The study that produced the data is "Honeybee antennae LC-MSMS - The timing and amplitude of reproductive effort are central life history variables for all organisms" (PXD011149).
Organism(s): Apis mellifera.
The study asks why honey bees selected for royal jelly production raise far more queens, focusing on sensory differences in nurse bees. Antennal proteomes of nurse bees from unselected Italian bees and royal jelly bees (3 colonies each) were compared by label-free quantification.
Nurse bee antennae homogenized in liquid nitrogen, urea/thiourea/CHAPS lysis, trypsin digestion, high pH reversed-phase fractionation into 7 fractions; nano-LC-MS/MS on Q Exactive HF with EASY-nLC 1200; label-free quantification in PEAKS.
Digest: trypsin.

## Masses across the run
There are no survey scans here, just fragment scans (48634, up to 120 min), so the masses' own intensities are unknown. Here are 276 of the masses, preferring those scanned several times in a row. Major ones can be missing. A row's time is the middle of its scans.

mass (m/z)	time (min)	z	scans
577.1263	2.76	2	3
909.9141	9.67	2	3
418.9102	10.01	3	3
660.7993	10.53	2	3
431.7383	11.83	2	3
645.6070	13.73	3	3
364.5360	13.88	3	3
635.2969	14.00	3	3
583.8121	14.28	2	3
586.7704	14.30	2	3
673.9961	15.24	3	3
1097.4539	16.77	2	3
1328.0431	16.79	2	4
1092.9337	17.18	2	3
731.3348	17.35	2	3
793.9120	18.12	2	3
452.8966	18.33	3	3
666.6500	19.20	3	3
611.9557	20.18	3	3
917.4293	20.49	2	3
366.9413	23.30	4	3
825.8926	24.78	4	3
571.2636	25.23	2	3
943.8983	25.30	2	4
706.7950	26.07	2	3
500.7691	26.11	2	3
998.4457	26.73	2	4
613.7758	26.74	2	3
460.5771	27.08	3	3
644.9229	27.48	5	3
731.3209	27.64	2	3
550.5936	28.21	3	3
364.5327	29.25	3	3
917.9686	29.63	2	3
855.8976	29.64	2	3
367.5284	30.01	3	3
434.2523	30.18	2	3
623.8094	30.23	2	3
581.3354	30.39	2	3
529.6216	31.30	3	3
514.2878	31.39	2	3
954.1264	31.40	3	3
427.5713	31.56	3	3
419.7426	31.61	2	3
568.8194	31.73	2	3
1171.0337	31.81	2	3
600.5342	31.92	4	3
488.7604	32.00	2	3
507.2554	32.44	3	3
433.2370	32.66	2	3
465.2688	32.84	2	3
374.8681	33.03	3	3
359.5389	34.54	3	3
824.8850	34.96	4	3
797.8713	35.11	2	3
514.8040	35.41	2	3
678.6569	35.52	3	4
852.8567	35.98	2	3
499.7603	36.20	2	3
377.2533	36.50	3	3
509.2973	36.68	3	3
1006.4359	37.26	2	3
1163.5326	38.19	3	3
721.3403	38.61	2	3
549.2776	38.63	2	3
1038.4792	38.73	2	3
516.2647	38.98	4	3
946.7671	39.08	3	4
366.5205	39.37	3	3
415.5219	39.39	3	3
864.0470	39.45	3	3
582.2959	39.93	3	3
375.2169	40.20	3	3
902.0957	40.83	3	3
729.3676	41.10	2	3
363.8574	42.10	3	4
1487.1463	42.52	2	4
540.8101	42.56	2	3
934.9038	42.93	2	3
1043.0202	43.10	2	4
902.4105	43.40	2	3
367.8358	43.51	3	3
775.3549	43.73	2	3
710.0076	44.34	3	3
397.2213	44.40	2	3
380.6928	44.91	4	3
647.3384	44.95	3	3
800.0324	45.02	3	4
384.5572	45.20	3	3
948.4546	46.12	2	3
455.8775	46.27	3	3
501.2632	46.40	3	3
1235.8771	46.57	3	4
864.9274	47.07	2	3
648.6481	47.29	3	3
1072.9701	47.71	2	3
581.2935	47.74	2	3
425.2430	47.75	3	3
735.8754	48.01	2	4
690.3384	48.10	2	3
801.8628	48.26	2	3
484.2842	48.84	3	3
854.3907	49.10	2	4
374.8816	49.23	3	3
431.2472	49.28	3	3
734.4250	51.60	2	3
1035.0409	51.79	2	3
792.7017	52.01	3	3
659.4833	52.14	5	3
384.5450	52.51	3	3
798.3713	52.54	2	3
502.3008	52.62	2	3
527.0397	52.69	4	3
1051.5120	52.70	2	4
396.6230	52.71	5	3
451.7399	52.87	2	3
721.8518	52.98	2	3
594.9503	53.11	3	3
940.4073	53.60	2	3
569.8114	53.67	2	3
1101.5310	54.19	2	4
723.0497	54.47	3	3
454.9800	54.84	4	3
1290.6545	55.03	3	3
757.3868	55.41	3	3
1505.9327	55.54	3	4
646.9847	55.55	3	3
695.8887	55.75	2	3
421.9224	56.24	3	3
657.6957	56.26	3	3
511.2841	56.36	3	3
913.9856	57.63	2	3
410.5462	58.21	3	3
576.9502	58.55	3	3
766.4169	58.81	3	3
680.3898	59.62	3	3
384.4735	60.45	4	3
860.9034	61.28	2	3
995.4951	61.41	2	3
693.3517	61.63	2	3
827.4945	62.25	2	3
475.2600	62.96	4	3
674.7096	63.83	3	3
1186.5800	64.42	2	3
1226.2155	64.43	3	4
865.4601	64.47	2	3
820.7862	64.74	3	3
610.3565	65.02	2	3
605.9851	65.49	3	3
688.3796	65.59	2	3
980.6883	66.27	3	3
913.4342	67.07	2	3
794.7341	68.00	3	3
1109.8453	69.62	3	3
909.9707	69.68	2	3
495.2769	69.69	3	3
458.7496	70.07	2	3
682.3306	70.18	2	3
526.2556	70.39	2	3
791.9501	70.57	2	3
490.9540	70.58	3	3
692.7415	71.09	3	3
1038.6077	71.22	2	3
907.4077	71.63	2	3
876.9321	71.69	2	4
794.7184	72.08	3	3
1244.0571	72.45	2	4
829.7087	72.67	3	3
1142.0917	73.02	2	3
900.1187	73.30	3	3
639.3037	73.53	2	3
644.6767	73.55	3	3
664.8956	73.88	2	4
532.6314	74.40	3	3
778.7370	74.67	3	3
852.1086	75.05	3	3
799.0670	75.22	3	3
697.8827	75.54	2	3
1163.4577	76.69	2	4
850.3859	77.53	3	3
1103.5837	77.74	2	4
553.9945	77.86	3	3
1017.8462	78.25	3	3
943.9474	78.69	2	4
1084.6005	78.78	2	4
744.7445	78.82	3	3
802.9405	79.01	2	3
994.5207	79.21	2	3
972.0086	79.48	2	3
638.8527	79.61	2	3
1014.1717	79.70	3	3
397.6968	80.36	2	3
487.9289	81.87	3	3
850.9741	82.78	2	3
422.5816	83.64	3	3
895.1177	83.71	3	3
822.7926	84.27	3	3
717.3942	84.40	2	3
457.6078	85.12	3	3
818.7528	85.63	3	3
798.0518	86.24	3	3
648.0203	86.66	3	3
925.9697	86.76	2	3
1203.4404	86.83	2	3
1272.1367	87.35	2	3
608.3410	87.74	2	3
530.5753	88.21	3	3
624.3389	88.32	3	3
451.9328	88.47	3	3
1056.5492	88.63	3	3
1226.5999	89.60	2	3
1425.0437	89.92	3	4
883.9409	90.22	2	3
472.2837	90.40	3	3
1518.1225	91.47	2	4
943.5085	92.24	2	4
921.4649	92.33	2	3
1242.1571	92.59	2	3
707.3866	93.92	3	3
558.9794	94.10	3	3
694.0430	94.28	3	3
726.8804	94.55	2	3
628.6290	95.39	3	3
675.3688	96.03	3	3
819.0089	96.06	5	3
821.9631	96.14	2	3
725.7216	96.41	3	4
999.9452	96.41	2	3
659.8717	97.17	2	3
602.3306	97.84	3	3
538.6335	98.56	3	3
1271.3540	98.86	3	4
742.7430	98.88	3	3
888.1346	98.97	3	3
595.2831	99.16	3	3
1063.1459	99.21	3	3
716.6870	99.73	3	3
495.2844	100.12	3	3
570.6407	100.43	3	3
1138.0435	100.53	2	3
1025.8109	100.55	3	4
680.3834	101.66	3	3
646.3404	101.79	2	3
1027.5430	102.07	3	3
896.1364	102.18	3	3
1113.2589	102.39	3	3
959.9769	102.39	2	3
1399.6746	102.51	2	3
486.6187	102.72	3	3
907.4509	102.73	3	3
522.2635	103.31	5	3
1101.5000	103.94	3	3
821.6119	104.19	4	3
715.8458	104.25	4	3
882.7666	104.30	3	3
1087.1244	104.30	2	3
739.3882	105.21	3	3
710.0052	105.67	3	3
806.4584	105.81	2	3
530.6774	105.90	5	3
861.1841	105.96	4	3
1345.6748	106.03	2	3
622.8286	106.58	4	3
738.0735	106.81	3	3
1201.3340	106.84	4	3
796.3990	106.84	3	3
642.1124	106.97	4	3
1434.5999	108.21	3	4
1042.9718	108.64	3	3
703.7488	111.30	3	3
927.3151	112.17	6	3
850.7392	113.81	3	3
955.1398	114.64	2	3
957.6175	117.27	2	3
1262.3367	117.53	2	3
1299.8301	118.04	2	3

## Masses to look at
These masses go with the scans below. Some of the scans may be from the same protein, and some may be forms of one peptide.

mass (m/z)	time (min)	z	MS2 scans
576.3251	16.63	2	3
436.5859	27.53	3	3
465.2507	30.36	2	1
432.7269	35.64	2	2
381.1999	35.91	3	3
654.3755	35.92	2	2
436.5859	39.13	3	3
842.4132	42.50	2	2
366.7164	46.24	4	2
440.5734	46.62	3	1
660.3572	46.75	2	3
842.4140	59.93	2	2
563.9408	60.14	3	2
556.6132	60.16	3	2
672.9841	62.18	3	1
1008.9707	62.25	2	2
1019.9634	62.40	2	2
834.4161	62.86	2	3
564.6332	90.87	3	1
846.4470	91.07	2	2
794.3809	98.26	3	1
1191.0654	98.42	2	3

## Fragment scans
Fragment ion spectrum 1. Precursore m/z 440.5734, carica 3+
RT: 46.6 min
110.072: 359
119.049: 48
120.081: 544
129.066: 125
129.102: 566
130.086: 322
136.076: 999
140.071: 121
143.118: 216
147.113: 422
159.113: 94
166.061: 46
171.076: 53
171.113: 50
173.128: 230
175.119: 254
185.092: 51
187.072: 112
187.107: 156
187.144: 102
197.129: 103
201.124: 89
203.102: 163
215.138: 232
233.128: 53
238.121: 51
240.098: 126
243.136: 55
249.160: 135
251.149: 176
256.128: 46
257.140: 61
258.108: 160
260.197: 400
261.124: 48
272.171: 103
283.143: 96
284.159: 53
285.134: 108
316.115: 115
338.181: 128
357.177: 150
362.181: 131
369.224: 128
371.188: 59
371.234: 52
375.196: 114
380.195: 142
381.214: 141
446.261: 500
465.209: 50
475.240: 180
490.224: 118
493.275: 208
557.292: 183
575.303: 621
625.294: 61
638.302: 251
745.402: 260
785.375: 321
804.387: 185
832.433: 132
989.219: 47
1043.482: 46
Fragment assignments: 147.11 = y1, 260.20 = y2, 446.26 = y4, 832.43 = y8, 187.11 = b2, 575.30 = b6, 745.40 = b8, 129.10 = y1-H2O, 130.09 = y1-NH3, 256.13 = b3-H2O, 357.18 = b4-H2O, 557.29 = b6-H2O, 159.11 = a2, 316.12 = int. EGE
Call: VSSTLSGLEGELK
Confidence: 99%

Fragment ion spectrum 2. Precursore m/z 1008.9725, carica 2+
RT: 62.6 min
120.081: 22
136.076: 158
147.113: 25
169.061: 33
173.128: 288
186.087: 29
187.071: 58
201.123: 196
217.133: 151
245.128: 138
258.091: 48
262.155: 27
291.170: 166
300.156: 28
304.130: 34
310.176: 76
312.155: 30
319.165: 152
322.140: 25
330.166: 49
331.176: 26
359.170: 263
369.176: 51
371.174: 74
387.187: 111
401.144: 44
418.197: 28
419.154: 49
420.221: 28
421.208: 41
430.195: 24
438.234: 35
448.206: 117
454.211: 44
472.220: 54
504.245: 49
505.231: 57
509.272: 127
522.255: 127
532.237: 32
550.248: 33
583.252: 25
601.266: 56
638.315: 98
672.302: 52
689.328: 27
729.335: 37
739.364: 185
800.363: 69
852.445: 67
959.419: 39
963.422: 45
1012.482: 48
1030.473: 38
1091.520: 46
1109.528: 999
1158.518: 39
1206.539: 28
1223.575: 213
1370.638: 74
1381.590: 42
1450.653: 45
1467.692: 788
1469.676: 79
Fragment assignments: 147.11 = y1, 310.18 = y2, 438.23 = y3, 509.27 = y4, 638.32 = y5, 739.36 = y6, 852.45 = y7, 1012.48 = y8, 1109.53 = y9, 1223.58 = y10, 1370.64 = y11, 1467.69 = y12, 201.12 = b2, 330.17 = b3, 387.19 = b4, 550.25 = b5, 420.22 = y3-H2O, 421.21 = y3-NH3, 1091.52 = y9-H2O, 1206.54 = y10-NH3, 1450.65 = y12-NH3, 312.16 = b3-H2O, 369.18 = b4-H2O, 532.24 = b5-H2O, 173.13 = a2, 522.26 = a5, 169.06 = int. EG-H2O, 187.07 = int. EG, 217.13 = int. PF-CO, 245.13 = int. PF, 258.09 = int. PC[+57.0215], 300.16 = int. LEG, 359.17 = int. PFN, 371.17 = int. PC[+57.0215]L, 430.20 = int. TEAQ, 472.22 = int. PC[+57.0215]LT, 601.27 = int. PC[+57.0215]LTE, 672.30 = int. PC[+57.0215]LTEA, 729.34 = int. PFNPC[+57.0215]L, 120.08 = imm F, 136.08 = imm Y
Call: SLEGYPFNPC[+57.0215]LTEAQYK
Confidence: 99%

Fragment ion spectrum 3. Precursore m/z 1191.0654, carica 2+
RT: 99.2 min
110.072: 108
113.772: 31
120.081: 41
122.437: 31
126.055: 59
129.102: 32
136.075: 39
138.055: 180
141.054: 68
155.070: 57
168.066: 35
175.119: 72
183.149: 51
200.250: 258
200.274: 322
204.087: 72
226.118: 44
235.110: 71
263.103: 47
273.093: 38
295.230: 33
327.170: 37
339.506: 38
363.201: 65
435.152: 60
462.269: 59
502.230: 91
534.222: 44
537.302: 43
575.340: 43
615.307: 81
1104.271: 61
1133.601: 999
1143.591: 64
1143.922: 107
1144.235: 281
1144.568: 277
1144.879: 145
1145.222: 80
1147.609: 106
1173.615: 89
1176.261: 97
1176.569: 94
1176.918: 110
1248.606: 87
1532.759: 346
Fragment assignments: 175.12 = y1, 363.20 = y3, 462.27 = y4, 575.34 = y5, 1133.60 = y10, 1248.61 = y11, 1532.76 = y14, 263.10 = b2, 435.15 = b4, 534.22 = b5, 235.11 = a2, 120.08 = imm F
Call: DFGDVDSLGNLDPANEFIVSTR
Confidence: 90%

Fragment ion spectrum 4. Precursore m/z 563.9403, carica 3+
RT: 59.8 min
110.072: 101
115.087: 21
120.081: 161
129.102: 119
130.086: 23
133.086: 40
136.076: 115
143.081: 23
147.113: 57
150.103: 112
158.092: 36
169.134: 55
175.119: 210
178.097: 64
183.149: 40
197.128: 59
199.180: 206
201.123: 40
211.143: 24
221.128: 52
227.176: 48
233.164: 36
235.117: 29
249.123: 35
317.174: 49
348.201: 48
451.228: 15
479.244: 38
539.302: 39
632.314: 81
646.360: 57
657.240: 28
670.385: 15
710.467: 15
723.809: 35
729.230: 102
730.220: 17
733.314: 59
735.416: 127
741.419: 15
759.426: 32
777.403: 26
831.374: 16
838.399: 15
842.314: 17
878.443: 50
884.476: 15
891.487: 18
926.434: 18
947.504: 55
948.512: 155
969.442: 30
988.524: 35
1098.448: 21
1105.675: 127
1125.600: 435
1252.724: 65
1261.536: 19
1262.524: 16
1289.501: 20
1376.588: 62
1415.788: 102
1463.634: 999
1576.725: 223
Fragment assignments: 175.12 = y1, 735.42 = y6, 1463.63 = y13, 1576.73 = y14, 227.18 = b2, 158.09 = y1-NH3, 969.44 = y9-NH3, 723.81 = y13-NH3^2, 199.18 = a2, 201.12 = int. IS, 136.08 = imm Y
Call: IISMQMGGDLGQVYR with a sodium ion in place of a proton (+21.982 Da); the site is not settled
Confidence: 25%

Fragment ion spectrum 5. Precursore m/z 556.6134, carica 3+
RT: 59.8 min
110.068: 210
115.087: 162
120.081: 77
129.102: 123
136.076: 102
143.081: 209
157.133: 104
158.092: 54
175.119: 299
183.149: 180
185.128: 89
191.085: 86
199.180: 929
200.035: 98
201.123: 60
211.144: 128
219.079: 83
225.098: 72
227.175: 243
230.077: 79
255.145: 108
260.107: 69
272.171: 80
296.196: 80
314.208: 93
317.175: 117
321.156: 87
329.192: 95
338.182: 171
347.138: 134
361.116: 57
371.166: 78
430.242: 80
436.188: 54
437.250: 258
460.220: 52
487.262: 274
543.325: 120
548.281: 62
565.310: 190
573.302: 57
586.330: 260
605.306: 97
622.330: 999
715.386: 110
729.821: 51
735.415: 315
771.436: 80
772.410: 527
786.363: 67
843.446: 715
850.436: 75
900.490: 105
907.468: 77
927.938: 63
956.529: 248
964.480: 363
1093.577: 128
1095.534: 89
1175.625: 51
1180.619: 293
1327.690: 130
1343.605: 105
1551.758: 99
Fragment assignments: 175.12 = y1, 338.18 = y2, 437.25 = y3, 565.31 = y4, 622.33 = y5, 735.42 = y6, 850.44 = y7, 907.47 = y8, 964.48 = y9, 1095.53 = y10, 227.18 = b2, 314.21 = b3, 573.30 = b5, 158.09 = y1-NH3, 321.16 = y2-NH3, 548.28 = y4-NH3, 605.31 = y5-NH3, 296.20 = b3-H2O, 199.18 = a2, 191.09 = int. SM-CO, 201.12 = int. IS, 219.08 = int. SM, 230.08 = int. GGD, 260.11 = int. MQ, 347.14 = int. SMQ, 361.12 = int. MGGD, 460.22 = int. ISMQ, 136.08 = imm Y
Call: IISMQMGGDLGQVYR
Confidence: 99%

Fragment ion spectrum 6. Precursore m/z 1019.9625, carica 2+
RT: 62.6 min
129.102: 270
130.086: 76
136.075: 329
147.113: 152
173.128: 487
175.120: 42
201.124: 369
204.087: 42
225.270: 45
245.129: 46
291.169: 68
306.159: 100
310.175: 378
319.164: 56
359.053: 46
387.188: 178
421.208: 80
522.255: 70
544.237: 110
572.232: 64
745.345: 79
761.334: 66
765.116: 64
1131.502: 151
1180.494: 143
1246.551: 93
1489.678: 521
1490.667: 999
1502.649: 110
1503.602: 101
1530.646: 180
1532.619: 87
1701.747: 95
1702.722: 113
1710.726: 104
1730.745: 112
Compared with scan 2, the neutral mass is about 21.98 Da heavier. Recurring here: scan 2's b2, b4, y1 and y2. Shifted by that mass: that scan's y6 to 761.33, y9 to 1131.50, y12 to 1489.68.
Fragment assignments: 147.11 = y1, 310.18 = y2, 761.33 = y6, 1131.50 = y9, 1489.68 = y12, 745.35 = y12^2, 201.12 = b2, 387.19 = b4, 1530.65 = b13, 129.10 = y1-H2O, 130.09 = y1-NH3, 421.21 = y3-NH3, 173.13 = a2, 1502.65 = a13, 245.13 = int. PF, 136.08 = imm Y
Call: SLEGYPFNPC[+57.0215]LTEAQYK, carrying a sodium ion in place of a proton (+21.982 Da) at an undetermined site
Confidence: 90%

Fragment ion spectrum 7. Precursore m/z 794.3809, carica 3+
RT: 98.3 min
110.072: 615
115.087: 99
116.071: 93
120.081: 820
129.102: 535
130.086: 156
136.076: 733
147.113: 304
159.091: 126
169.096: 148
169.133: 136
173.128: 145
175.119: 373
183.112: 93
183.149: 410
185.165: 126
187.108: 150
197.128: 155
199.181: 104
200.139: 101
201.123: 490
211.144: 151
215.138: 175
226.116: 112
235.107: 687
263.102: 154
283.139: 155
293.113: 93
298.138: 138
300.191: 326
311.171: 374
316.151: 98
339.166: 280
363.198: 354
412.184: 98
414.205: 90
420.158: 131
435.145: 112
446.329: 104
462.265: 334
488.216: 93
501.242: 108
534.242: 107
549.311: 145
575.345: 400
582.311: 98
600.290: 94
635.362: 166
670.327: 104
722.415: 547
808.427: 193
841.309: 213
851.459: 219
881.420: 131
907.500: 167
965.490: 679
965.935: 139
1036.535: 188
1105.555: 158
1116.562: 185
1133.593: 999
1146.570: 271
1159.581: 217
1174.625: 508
The same neutral mass as scan 3, in a different charge state. Shared peaks include that scan's b2, b4, y1, y3, y4, y5 and y10.
Fragment assignments: 175.12 = y1, 363.20 = y3, 462.27 = y4, 575.35 = y5, 722.42 = y6, 851.46 = y7, 965.49 = y8, 1036.54 = y9, 1133.59 = y10, 263.10 = b2, 435.15 = b4, 1116.56 = y10-NH3, 235.11 = a2, 283.14 = int. PAN, 298.14 = int. DSL-H2O, 300.19 = int. IVS, 316.15 = int. DSL, 412.18 = int. PANE, 120.08 = imm F
Call: DFGDVDSLGNLDPANEFIVSTR
Confidence: 99%

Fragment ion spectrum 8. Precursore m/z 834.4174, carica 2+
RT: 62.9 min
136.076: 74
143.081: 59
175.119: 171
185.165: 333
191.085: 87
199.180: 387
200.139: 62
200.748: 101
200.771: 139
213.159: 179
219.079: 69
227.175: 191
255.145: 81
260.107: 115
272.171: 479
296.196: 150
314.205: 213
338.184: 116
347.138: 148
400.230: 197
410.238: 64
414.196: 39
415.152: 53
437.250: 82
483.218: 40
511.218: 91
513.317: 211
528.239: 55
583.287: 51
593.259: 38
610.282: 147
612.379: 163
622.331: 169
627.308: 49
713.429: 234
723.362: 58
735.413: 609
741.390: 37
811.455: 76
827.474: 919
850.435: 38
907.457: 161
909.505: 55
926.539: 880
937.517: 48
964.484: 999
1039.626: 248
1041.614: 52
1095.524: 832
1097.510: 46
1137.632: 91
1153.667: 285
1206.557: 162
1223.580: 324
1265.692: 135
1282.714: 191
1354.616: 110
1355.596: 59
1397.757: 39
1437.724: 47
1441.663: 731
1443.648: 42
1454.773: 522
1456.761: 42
The same neutral mass as scan 5, at another charge, but 3 min later. The peaks in common include scan 5's y2, y3, y5, y6, y7, y8, y9 and y10.
Fragment assignments: 175.12 = y1, 338.18 = y2, 437.25 = y3, 622.33 = y5, 735.41 = y6, 850.44 = y7, 907.46 = y8, 964.48 = y9, 1095.52 = y10, 1223.58 = y11, 1354.62 = y12, 1441.66 = y13, 227.18 = b2, 314.21 = b3, 1206.56 = y11-NH3, 296.20 = b3-H2O, 199.18 = a2, 191.09 = int. SM-CO, 219.08 = int. SM, 260.11 = int. MQ, 347.14 = int. SMQ, 414.20 = int. DLGQ, 136.08 = imm Y
Call: IISMQMGGDLGQVYR
Confidence: 99%

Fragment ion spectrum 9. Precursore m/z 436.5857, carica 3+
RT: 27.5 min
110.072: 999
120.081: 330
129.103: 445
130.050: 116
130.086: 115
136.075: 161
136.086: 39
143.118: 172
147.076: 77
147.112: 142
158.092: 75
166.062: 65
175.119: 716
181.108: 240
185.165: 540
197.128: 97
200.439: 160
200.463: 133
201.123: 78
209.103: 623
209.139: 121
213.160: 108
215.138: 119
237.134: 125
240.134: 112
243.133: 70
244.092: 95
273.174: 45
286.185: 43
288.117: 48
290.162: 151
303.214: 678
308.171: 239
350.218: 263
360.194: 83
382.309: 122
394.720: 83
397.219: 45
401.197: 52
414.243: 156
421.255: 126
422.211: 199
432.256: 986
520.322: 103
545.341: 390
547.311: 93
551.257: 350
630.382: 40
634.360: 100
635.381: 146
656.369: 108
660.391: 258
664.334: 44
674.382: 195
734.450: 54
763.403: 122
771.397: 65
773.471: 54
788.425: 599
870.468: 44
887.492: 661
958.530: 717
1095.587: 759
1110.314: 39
Fragment assignments: 175.12 = y1, 303.21 = y2, 432.26 = y3, 545.34 = y4, 273.17 = y4^2, 674.38 = y5, 788.43 = y6, 394.72 = y6^2, 887.49 = y7, 958.53 = y8, 1095.59 = y9, 213.16 = b2, 350.22 = b3, 421.26 = b4, 520.32 = b5, 634.36 = b6, 763.40 = b7, 158.09 = y1-NH3, 286.19 = y2-NH3, 414.24 = y3-H2O, 656.37 = y5-H2O, 771.40 = y6-NH3, 870.47 = y7-NH3, 185.17 = a2, 181.11 = int. HA-CO, 209.10 = int. HA, 209.14 = int. VH-CO, 215.14 = int. EI-CO, 237.13 = int. VH, 243.13 = int. EI, 244.09 = int. NE, 308.17 = int. VHA, 422.21 = int. HAVN, 110.07 = imm H
Call: LVHAVNEIEKR
Confidence: 99%

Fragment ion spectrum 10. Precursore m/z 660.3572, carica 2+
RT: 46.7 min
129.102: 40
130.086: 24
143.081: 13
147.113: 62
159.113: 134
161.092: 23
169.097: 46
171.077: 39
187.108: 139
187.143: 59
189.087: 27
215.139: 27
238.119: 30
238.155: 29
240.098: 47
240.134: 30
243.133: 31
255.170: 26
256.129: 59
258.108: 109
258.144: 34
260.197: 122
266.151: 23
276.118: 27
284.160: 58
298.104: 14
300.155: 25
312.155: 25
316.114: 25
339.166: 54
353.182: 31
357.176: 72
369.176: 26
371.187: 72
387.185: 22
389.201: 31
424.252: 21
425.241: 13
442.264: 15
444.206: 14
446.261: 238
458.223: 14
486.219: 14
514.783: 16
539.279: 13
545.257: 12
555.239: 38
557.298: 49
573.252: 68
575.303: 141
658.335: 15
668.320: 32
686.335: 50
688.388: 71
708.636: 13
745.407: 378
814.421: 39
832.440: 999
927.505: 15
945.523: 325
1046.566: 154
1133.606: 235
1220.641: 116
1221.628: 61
The same neutral mass as scan 1, in a different charge state and at about the same time. The peaks in common include scan 1's b2, b6, b8, y1, y2, y4 and y8.
Fragment assignments: 147.11 = y1, 260.20 = y2, 446.26 = y4, 688.39 = y6, 832.44 = y8, 945.52 = y9, 1046.57 = y10, 1133.61 = y11, 1220.64 = y12, 187.11 = b2, 575.30 = b6, 745.41 = b8, 129.10 = y1-H2O, 130.09 = y1-NH3, 814.42 = y8-H2O, 927.51 = y9-H2O, 514.78 = y10-H2O^2, 169.10 = b2-H2O, 256.13 = b3-H2O, 357.18 = b4-H2O, 557.30 = b6-H2O, 159.11 = a2, 161.09 = int. ST-CO, 171.08 = int. ST-H2O, 187.14 = int. TL-CO, 189.09 = int. ST, 215.14 = int. TL, 240.13 = int. LSG-H2O, 243.13 = int. LE, 258.11 = int. SST-H2O, 258.14 = int. LSG, 276.12 = int. SST, 298.10 = int. EGE-H2O, 300.16 = int. GLE, 316.11 = int. EGE, 387.19 = int. SGLE, 389.20 = int. SSTL
Call: VSSTLSGLEGELK
Confidence: 99%

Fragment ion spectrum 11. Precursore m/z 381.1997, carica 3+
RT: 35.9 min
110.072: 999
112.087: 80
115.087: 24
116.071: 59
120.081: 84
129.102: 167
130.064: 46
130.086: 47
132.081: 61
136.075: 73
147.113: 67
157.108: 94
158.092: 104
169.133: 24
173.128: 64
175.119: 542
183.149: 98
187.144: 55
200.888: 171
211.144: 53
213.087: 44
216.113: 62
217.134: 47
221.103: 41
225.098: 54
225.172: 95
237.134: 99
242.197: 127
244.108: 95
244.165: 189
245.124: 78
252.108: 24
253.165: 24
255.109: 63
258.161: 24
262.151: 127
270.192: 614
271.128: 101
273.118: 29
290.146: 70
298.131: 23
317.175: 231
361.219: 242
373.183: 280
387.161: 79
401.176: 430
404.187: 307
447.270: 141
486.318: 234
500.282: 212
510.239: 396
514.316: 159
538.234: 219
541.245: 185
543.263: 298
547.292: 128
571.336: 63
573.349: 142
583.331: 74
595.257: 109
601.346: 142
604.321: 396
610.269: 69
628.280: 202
Fragment assignments: 175.12 = y1, 290.15 = y2, 404.19 = y3, 541.25 = y4, 271.13 = y4^2, 628.28 = y5, 270.19 = b2, 514.32 = b4, 601.35 = b5, 157.11 = y1-H2O, 158.09 = y1-NH3, 273.12 = y2-NH3, 387.16 = y3-NH3, 610.27 = y5-H2O, 253.17 = b2-NH3, 583.33 = b5-H2O, 242.20 = a2, 486.32 = a4, 573.35 = a5, 183.15 = int. LP-CO, 211.14 = int. LP, 225.10 = int. SH, 252.11 = int. HN, 110.07 = imm H, 112.09 = imm R-NH3, 120.08 = imm F
Call: RLPFSHNDR
Confidence: 99%

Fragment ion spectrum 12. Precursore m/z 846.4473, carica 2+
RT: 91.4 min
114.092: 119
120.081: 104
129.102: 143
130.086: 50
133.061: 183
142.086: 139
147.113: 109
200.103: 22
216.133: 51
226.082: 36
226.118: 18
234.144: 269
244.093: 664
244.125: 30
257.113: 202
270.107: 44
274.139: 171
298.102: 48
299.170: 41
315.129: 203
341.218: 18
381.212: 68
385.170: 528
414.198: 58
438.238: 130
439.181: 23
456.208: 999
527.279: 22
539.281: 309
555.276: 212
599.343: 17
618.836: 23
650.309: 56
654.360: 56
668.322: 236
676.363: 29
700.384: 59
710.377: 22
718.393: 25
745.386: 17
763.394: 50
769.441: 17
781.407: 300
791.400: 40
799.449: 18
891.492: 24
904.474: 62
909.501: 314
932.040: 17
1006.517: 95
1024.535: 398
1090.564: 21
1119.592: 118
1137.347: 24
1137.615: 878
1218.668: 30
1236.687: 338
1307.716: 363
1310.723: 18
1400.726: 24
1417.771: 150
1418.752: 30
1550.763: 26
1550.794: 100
Fragment assignments: 147.11 = y1, 234.14 = y2, 381.21 = y3, 438.24 = y4, 539.28 = y5, 668.32 = y6, 781.41 = y7, 909.50 = y8, 1024.54 = y9, 1137.62 = y10, 1236.69 = y11, 1307.72 = y12, 654.36 = y12^2, 718.39 = y13^2, 1550.79 = y14, 142.09 = b1, 257.11 = b2, 385.17 = b3, 456.21 = b4, 555.28 = b5, 129.10 = y1-H2O, 130.09 = y1-NH3, 216.13 = y2-H2O, 650.31 = y6-H2O, 763.39 = y7-H2O, 891.49 = y8-H2O, 1006.52 = y9-H2O, 1119.59 = y10-H2O, 1218.67 = y11-H2O, 1417.77 = y13-H2O, 1418.75 = y13-NH3, 439.18 = b4-NH3, 114.09 = a1, 527.28 = a5, 200.10 = int. QA, 244.09 = int. DQ, 299.17 = int. QAV, 315.13 = int. DQA, 414.20 = int. DQAV, 120.08 = imm F
Call: [+42.0106]-VDQAVLDKLETGFSK
Confidence: 99%

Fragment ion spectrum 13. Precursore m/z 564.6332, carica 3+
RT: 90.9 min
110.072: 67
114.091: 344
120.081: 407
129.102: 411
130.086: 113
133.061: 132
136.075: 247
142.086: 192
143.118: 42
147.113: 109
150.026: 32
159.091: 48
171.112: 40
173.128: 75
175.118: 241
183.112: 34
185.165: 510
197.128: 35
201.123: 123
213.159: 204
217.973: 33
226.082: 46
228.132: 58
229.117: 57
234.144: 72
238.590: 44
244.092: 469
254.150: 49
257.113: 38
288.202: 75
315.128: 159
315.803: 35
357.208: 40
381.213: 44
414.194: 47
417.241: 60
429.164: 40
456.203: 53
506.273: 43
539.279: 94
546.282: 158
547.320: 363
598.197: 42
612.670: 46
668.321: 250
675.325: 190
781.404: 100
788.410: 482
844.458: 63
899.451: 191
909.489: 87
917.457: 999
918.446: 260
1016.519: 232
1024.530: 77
The same neutral mass as scan 12, at another charge. The peaks in common include that scan's y1, y2, y3, y5, y6, y7, y8 and y9.
Fragment assignments: 147.11 = y1, 234.14 = y2, 381.21 = y3, 539.28 = y5, 668.32 = y6, 781.40 = y7, 909.49 = y8, 1024.53 = y9, 142.09 = b1, 257.11 = b2, 456.20 = b4, 129.10 = y1-H2O, 130.09 = y1-NH3, 114.09 = a1, 229.12 = a2, 315.13 = int. DQA, 120.08 = imm F
Call: [+42.0106]-VDQAVLDKLETGFSK
Confidence: 99%

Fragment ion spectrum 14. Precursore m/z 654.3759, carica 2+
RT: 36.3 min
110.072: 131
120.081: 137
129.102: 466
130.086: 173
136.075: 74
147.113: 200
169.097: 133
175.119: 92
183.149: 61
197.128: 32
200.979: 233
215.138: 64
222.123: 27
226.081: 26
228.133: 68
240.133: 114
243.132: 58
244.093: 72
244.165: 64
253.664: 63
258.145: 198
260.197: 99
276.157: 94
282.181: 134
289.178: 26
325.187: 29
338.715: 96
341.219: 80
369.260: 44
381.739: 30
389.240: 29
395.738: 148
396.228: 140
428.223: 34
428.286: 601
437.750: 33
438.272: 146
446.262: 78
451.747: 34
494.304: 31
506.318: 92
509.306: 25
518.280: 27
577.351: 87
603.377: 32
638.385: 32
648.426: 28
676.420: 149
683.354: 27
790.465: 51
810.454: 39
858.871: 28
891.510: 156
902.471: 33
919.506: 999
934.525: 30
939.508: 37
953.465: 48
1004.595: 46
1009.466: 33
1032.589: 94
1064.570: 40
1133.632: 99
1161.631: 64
Fragment assignments: 147.11 = y1, 276.16 = y2, 389.24 = y3, 518.28 = y4, 369.26 = b3, 506.32 = b4, 577.35 = b5, 289.18 = b5^2, 676.42 = b6, 338.72 = b6^2, 790.47 = b7, 395.74 = b7^2, 919.51 = b8, 1032.59 = b9, 1161.63 = b10, 129.10 = y1-H2O, 130.09 = y1-NH3, 258.15 = y2-H2O, 1133.63 = y10-H2O, 902.47 = b8-NH3, 451.75 = b8-NH3^2, 648.43 = a6, 891.51 = a8, 1004.60 = a9, 215.14 = int. EI-CO, 226.08 = int. NE-H2O, 243.13 = int. EI, 244.09 = int. NE, 110.07 = imm H
Call: RLVHAVNEIEK
Confidence: 99%

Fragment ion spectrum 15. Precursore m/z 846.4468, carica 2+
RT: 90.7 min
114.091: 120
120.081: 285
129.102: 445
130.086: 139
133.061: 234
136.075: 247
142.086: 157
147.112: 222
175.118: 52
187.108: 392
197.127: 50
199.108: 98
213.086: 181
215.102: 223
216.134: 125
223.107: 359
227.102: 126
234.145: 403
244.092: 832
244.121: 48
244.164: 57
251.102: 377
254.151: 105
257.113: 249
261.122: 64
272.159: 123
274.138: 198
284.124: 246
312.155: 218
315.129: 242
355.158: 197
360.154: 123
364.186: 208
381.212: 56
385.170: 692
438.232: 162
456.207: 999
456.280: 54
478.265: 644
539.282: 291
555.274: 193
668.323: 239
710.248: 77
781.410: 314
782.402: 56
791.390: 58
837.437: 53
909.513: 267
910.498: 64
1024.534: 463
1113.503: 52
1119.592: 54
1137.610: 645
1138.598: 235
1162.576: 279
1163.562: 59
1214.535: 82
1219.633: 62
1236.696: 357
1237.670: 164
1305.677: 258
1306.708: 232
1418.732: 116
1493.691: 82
The same precursor as scan 12. Shared peaks include scan 12's y3, y4, y5, y6, y7, y8, y9 and y10.
Fragment assignments: 147.11 = y1, 234.15 = y2, 381.21 = y3, 438.23 = y4, 539.28 = y5, 668.32 = y6, 781.41 = y7, 909.51 = y8, 1024.53 = y9, 1137.61 = y10, 142.09 = b1, 257.11 = b2, 385.17 = b3, 456.21 = b4, 555.27 = b5, 129.10 = y1-H2O, 130.09 = y1-NH3, 216.13 = y2-H2O, 364.19 = y3-NH3, 1119.59 = y10-H2O, 1418.73 = y13-NH3, 114.09 = a1, 837.44 = p-H2O^2, 244.09 = int. DQ, 315.13 = int. DQA, 456.28 = int. VLDK, 120.08 = imm F
Call: [+42.0106]-VDQAVLDKLETGFSK
Confidence: 99%

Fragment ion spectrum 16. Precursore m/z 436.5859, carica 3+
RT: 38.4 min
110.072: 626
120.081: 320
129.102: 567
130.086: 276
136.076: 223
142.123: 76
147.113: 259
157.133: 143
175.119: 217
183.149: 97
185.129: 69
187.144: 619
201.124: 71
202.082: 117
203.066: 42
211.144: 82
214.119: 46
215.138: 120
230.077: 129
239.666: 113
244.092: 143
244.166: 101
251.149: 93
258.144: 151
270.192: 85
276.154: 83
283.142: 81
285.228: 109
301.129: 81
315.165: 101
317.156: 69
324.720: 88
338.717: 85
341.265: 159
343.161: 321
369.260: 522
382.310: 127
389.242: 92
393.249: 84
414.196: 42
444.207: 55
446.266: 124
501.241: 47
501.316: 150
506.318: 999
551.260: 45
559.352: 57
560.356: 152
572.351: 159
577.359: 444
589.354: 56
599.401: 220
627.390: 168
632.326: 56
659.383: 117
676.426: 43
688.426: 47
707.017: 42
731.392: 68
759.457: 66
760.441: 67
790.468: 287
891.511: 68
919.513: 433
The same neutral mass as scan 14, at another charge, but 2 min later. Recurring here: that scan's b5, b6, b6^2, b7, b8, y1, y2 and y3.
Fragment assignments: 147.11 = y1, 276.15 = y2, 389.24 = y3, 632.33 = y5, 731.39 = y6, 270.19 = b2, 369.26 = b3, 506.32 = b4, 577.36 = b5, 676.43 = b6, 338.72 = b6^2, 790.47 = b7, 919.51 = b8, 129.10 = y1-H2O, 130.09 = y1-NH3, 258.14 = y2-H2O, 559.35 = b5-H2O, 341.27 = a3, 891.51 = a8, 214.12 = int. VN, 244.09 = int. NE, 343.16 = int. VNE, 414.20 = int. AVNE, 110.07 = imm H
Call: RLVHAVNEIEK
Confidence: 99%

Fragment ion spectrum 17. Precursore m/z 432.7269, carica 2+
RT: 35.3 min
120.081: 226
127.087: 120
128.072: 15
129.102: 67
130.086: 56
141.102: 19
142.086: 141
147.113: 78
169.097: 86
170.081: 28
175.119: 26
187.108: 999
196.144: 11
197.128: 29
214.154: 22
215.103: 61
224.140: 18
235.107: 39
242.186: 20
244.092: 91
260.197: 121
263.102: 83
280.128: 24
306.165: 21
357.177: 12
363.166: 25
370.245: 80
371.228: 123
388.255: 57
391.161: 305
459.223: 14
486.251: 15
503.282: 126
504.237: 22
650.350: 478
Fragment assignments: 147.11 = y1, 260.20 = y2, 388.26 = y3, 503.28 = y4, 650.35 = y5, 215.10 = b2, 129.10 = y1-H2O, 130.09 = y1-NH3, 242.19 = y2-H2O, 370.25 = y3-H2O, 371.23 = y3-NH3, 486.25 = y4-NH3, 187.11 = a2, 235.11 = int. FD-CO, 244.09 = int. DQ, 263.10 = int. FD, 357.18 = int. DQL, 391.16 = int. FDQ, 120.08 = imm F
Call: DVFDQLK
Confidence: 99%

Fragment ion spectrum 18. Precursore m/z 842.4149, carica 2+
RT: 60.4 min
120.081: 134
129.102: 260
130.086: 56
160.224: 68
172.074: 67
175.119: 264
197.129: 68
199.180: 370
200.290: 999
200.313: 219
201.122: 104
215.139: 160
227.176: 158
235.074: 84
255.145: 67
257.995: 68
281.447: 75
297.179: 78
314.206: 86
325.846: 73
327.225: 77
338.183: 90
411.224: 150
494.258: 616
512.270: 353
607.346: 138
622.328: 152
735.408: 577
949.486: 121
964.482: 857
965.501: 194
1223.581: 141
Against scan 8, this peptide measures about 15.99 Da heavier. The peaks in common include that scan's b2, b3, y1, y2, y5, y6, y9 and y11.
Fragment assignments: 175.12 = y1, 338.18 = y2, 622.33 = y5, 735.41 = y6, 964.48 = y9, 1223.58 = y11, 227.18 = b2, 314.21 = b3, 199.18 = a2
Call: IISM[+15.9949]QMGGDLGQVYR
Confidence: 95%

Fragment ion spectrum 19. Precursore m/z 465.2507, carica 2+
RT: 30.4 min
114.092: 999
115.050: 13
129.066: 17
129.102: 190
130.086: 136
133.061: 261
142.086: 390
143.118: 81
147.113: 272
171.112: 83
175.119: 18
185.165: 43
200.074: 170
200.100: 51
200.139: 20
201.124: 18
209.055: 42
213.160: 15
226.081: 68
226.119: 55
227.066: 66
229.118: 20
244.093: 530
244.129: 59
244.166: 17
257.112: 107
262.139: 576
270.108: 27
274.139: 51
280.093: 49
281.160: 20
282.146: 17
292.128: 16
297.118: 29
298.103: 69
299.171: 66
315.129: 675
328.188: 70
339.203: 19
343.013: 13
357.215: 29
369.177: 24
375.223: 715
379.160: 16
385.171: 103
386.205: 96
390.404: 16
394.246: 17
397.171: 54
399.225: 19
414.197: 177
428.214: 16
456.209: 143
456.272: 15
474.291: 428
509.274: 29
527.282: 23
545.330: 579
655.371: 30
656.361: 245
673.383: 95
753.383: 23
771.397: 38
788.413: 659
Compared with scan 13, this peptide measures about 762.39 Da lighter. Shared peaks include scan 13's b1, b2, b4 and y1. Moved by the same mass: that scan's y9 to 262.14 (y2 here).
Fragment assignments: 147.11 = y1, 262.14 = y2, 375.22 = y3, 474.29 = y4, 545.33 = y5, 673.38 = y6, 788.41 = y7, 142.09 = b1, 257.11 = b2, 385.17 = b3, 456.21 = b4, 129.10 = y1-H2O, 130.09 = y1-NH3, 244.13 = y2-H2O, 357.22 = y3-H2O, 655.37 = y6-H2O, 656.36 = y6-NH3, 328.19 = y6-H2O^2, 114.09 = a1, 229.12 = a2, 428.21 = a4, 143.12 = int. AV-CO, 171.11 = int. AV, 185.17 = int. VL-CO, 213.16 = int. VL, 244.09 = int. DQ, 299.17 = int. QAV, 315.13 = int. DQA, 399.23 = int. AVLD, 414.20 = int. DQAV
Call: [+42.0106]-VDQAVLDK
Confidence: 99%

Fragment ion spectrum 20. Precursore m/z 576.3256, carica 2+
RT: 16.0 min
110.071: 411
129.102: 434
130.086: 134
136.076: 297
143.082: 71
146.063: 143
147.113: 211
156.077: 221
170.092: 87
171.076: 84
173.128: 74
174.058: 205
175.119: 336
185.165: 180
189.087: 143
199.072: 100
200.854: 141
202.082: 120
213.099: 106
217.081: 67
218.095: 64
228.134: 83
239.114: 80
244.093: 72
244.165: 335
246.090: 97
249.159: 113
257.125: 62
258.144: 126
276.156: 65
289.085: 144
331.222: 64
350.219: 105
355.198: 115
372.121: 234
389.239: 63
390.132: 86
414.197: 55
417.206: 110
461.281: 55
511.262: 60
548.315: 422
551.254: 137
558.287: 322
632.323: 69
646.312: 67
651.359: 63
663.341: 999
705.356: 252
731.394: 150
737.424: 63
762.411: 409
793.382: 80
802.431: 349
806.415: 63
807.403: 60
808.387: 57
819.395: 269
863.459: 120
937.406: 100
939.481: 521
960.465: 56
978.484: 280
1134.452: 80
Relative to scan 9, the neutral mass is about 156.10 Da lighter. Recurring here: scan 9's b3. Shifted by that mass: scan 9's y2 to 147.11 (y1 here), y3 to 276.16 (y2 here), y4 to 389.24 (y3 here), y6 to 632.32 (y5 here), y7 to 731.39 (y6 here).
Fragment assignments: 147.11 = y1, 276.16 = y2, 389.24 = y3, 632.32 = y5, 731.39 = y6, 802.43 = y7, 939.48 = y8, 350.22 = b3, 129.10 = y1-H2O, 130.09 = y1-NH3, 258.14 = y2-H2O, 185.17 = a2, 414.20 = int. AVNE, 110.07 = imm H
Call: LVHAVNEIEK
Confidence: 99%

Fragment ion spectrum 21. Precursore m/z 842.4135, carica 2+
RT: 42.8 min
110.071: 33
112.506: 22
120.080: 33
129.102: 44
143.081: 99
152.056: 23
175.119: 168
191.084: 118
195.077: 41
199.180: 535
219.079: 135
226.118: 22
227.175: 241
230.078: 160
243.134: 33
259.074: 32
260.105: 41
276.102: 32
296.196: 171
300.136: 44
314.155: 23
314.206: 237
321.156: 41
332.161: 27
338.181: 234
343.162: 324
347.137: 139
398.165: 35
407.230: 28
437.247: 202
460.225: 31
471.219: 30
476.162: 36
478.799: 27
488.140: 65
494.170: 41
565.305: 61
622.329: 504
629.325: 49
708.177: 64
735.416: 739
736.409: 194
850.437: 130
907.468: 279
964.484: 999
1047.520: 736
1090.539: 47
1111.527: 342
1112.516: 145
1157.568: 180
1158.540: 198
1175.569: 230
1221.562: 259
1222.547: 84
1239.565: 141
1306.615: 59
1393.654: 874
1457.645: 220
Same precursor as scan 18, but 18 min earlier. A modification may sit on another residue here, which would move the fragments between the two sites. The peaks in common include scan 18's b2, b3, y1, y2, y5, y6 and y9.
Fragment assignments: 175.12 = y1, 338.18 = y2, 437.25 = y3, 565.31 = y4, 622.33 = y5, 735.42 = y6, 850.44 = y7, 907.47 = y8, 964.48 = y9, 1111.53 = y10, 1239.57 = y11, 1457.65 = y13, 227.18 = b2, 314.21 = b3, 321.16 = y2-NH3, 1047.52 = y10-CH4SO, 1175.57 = y11-CH4SO, 1221.56 = y11-H2O, 1222.55 = y11-NH3, 1306.62 = y12-CH4SO, 1393.65 = y13-CH4SO, 296.20 = b3-H2O, 199.18 = a2, 191.08 = int. SM-CO, 219.08 = int. SM, 230.08 = int. GGD, 260.11 = int. MQ, 276.10 = int. QM[+15.9949], 314.16 = int. ISM-H2O, 332.16 = int. ISM, 343.16 = int. GGDL, 347.14 = int. SMQ, 494.17 = int. SMQM[+15.9949]
Call: IISMQM[+15.9949]GGDLGQVYR
Confidence: 99%

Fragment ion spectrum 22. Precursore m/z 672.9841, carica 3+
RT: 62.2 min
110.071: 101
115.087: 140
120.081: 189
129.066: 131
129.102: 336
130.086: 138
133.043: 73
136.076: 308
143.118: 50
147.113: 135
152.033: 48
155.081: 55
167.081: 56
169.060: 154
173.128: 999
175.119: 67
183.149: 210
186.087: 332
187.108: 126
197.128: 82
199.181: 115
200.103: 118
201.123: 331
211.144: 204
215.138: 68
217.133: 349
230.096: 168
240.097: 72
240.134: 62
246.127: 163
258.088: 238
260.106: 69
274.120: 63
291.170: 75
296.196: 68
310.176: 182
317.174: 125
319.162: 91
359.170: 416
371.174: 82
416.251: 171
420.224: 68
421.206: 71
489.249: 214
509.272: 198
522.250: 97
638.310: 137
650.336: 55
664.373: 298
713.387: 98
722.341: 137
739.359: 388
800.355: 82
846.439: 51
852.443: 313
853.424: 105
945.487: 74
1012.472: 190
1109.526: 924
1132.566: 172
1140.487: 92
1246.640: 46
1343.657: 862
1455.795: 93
Same neutral mass as scan 2, in a different charge state and at about the same time. Recurring here: that scan's y1, y2, y4, y5, y6, y7, y8 and y9.
Fragment assignments: 147.11 = y1, 310.18 = y2, 509.27 = y4, 638.31 = y5, 739.36 = y6, 852.44 = y7, 1012.47 = y8, 1109.53 = y9, 201.12 = b2, 129.10 = y1-H2O, 130.09 = y1-NH3, 420.22 = y3-H2O, 421.21 = y3-NH3, 722.34 = y6-NH3, 173.13 = a2, 359.17 = int. PFN, 371.17 = int. PC[+57.0215]L, 120.08 = imm F, 133.04 = imm C(cam), 136.08 = imm Y
Call: SLEGYPFNPC[+57.0215]LTEAQYK
Confidence: 99%

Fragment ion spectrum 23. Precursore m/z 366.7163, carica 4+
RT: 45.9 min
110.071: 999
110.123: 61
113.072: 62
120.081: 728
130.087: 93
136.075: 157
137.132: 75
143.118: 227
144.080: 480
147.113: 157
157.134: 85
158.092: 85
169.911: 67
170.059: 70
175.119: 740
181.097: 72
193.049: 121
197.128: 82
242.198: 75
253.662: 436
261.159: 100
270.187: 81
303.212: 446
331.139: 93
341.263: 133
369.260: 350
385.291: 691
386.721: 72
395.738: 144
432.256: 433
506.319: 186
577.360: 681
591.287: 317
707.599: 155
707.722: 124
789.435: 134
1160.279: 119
Compared with scan 14, the neutral mass is about 156.10 Da heavier. Shared peaks include that scan's b3, b4, b5 and b7^2. Moved by the same mass: that scan's y1 to 303.21 (y2 here), y2 to 432.26 (y3 here).
Fragment assignments: 175.12 = y1, 303.21 = y2, 432.26 = y3, 369.26 = b3, 506.32 = b4, 253.66 = b4^2, 577.36 = b5, 395.74 = b7^2, 158.09 = y1-NH3, 242.20 = a2, 341.26 = a3, 110.07 = imm H
Call: RLVHAVNEIEKR
Confidence: 99%

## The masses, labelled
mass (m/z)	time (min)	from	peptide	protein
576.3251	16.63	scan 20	LVHAVNEIEK	ARGK
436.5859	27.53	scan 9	LVHAVNEIEKR	ARGK
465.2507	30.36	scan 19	[+42.0106]-VDQAVLDK	ARGK
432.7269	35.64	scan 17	DVFDQLK	ARGK
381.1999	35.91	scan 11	RLPFSHNDR	a variant or close relative of ARGK
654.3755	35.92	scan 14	RLVHAVNEIEK	ARGK
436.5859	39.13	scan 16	RLVHAVNEIEK	ARGK
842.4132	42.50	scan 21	IISMQM[+15.9949]GGDLGQVYR	ARGK
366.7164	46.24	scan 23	RLVHAVNEIEKR	ARGK
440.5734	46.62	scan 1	VSSTLSGLEGELK	ARGK
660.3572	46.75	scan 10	VSSTLSGLEGELK	ARGK
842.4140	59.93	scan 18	IISM[+15.9949]QMGGDLGQVYR	ARGK
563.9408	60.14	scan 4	IISMQMGGDLGQVYR and a sodium ion in place of a proton (+21.982 Da), position not fixed by the fragments (only a guess)	ARGK, if the peptide is right
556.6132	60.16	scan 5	IISMQMGGDLGQVYR	ARGK
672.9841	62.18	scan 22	SLEGYPFNPC[+57.0215]LTEAQYK	ARGK
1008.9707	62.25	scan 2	SLEGYPFNPC[+57.0215]LTEAQYK	ARGK
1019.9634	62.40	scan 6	SLEGYPFNPC[+57.0215]LTEAQYK and a sodium ion in place of a proton (+21.982 Da), position not fixed by the fragments	ARGK
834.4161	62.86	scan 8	IISMQMGGDLGQVYR	ARGK
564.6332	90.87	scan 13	[+42.0106]-VDQAVLDKLETGFSK	ARGK
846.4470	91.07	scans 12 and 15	[+42.0106]-VDQAVLDKLETGFSK	ARGK
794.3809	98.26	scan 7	DFGDVDSLGNLDPANEFIVSTR	ARGK
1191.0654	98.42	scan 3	DFGDVDSLGNLDPANEFIVSTR	ARGK

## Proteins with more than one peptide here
- Scans 1, 2, 3, 5, 6, 7, 8, 9, 10, 11, 12, 13, 14, 15, 16, 17, 18, 19, 20, 21, 22 and 23: 12 peptides of Arginine kinase (ARGK, O61367) or of its close relatives. Scan 4 may belong here too.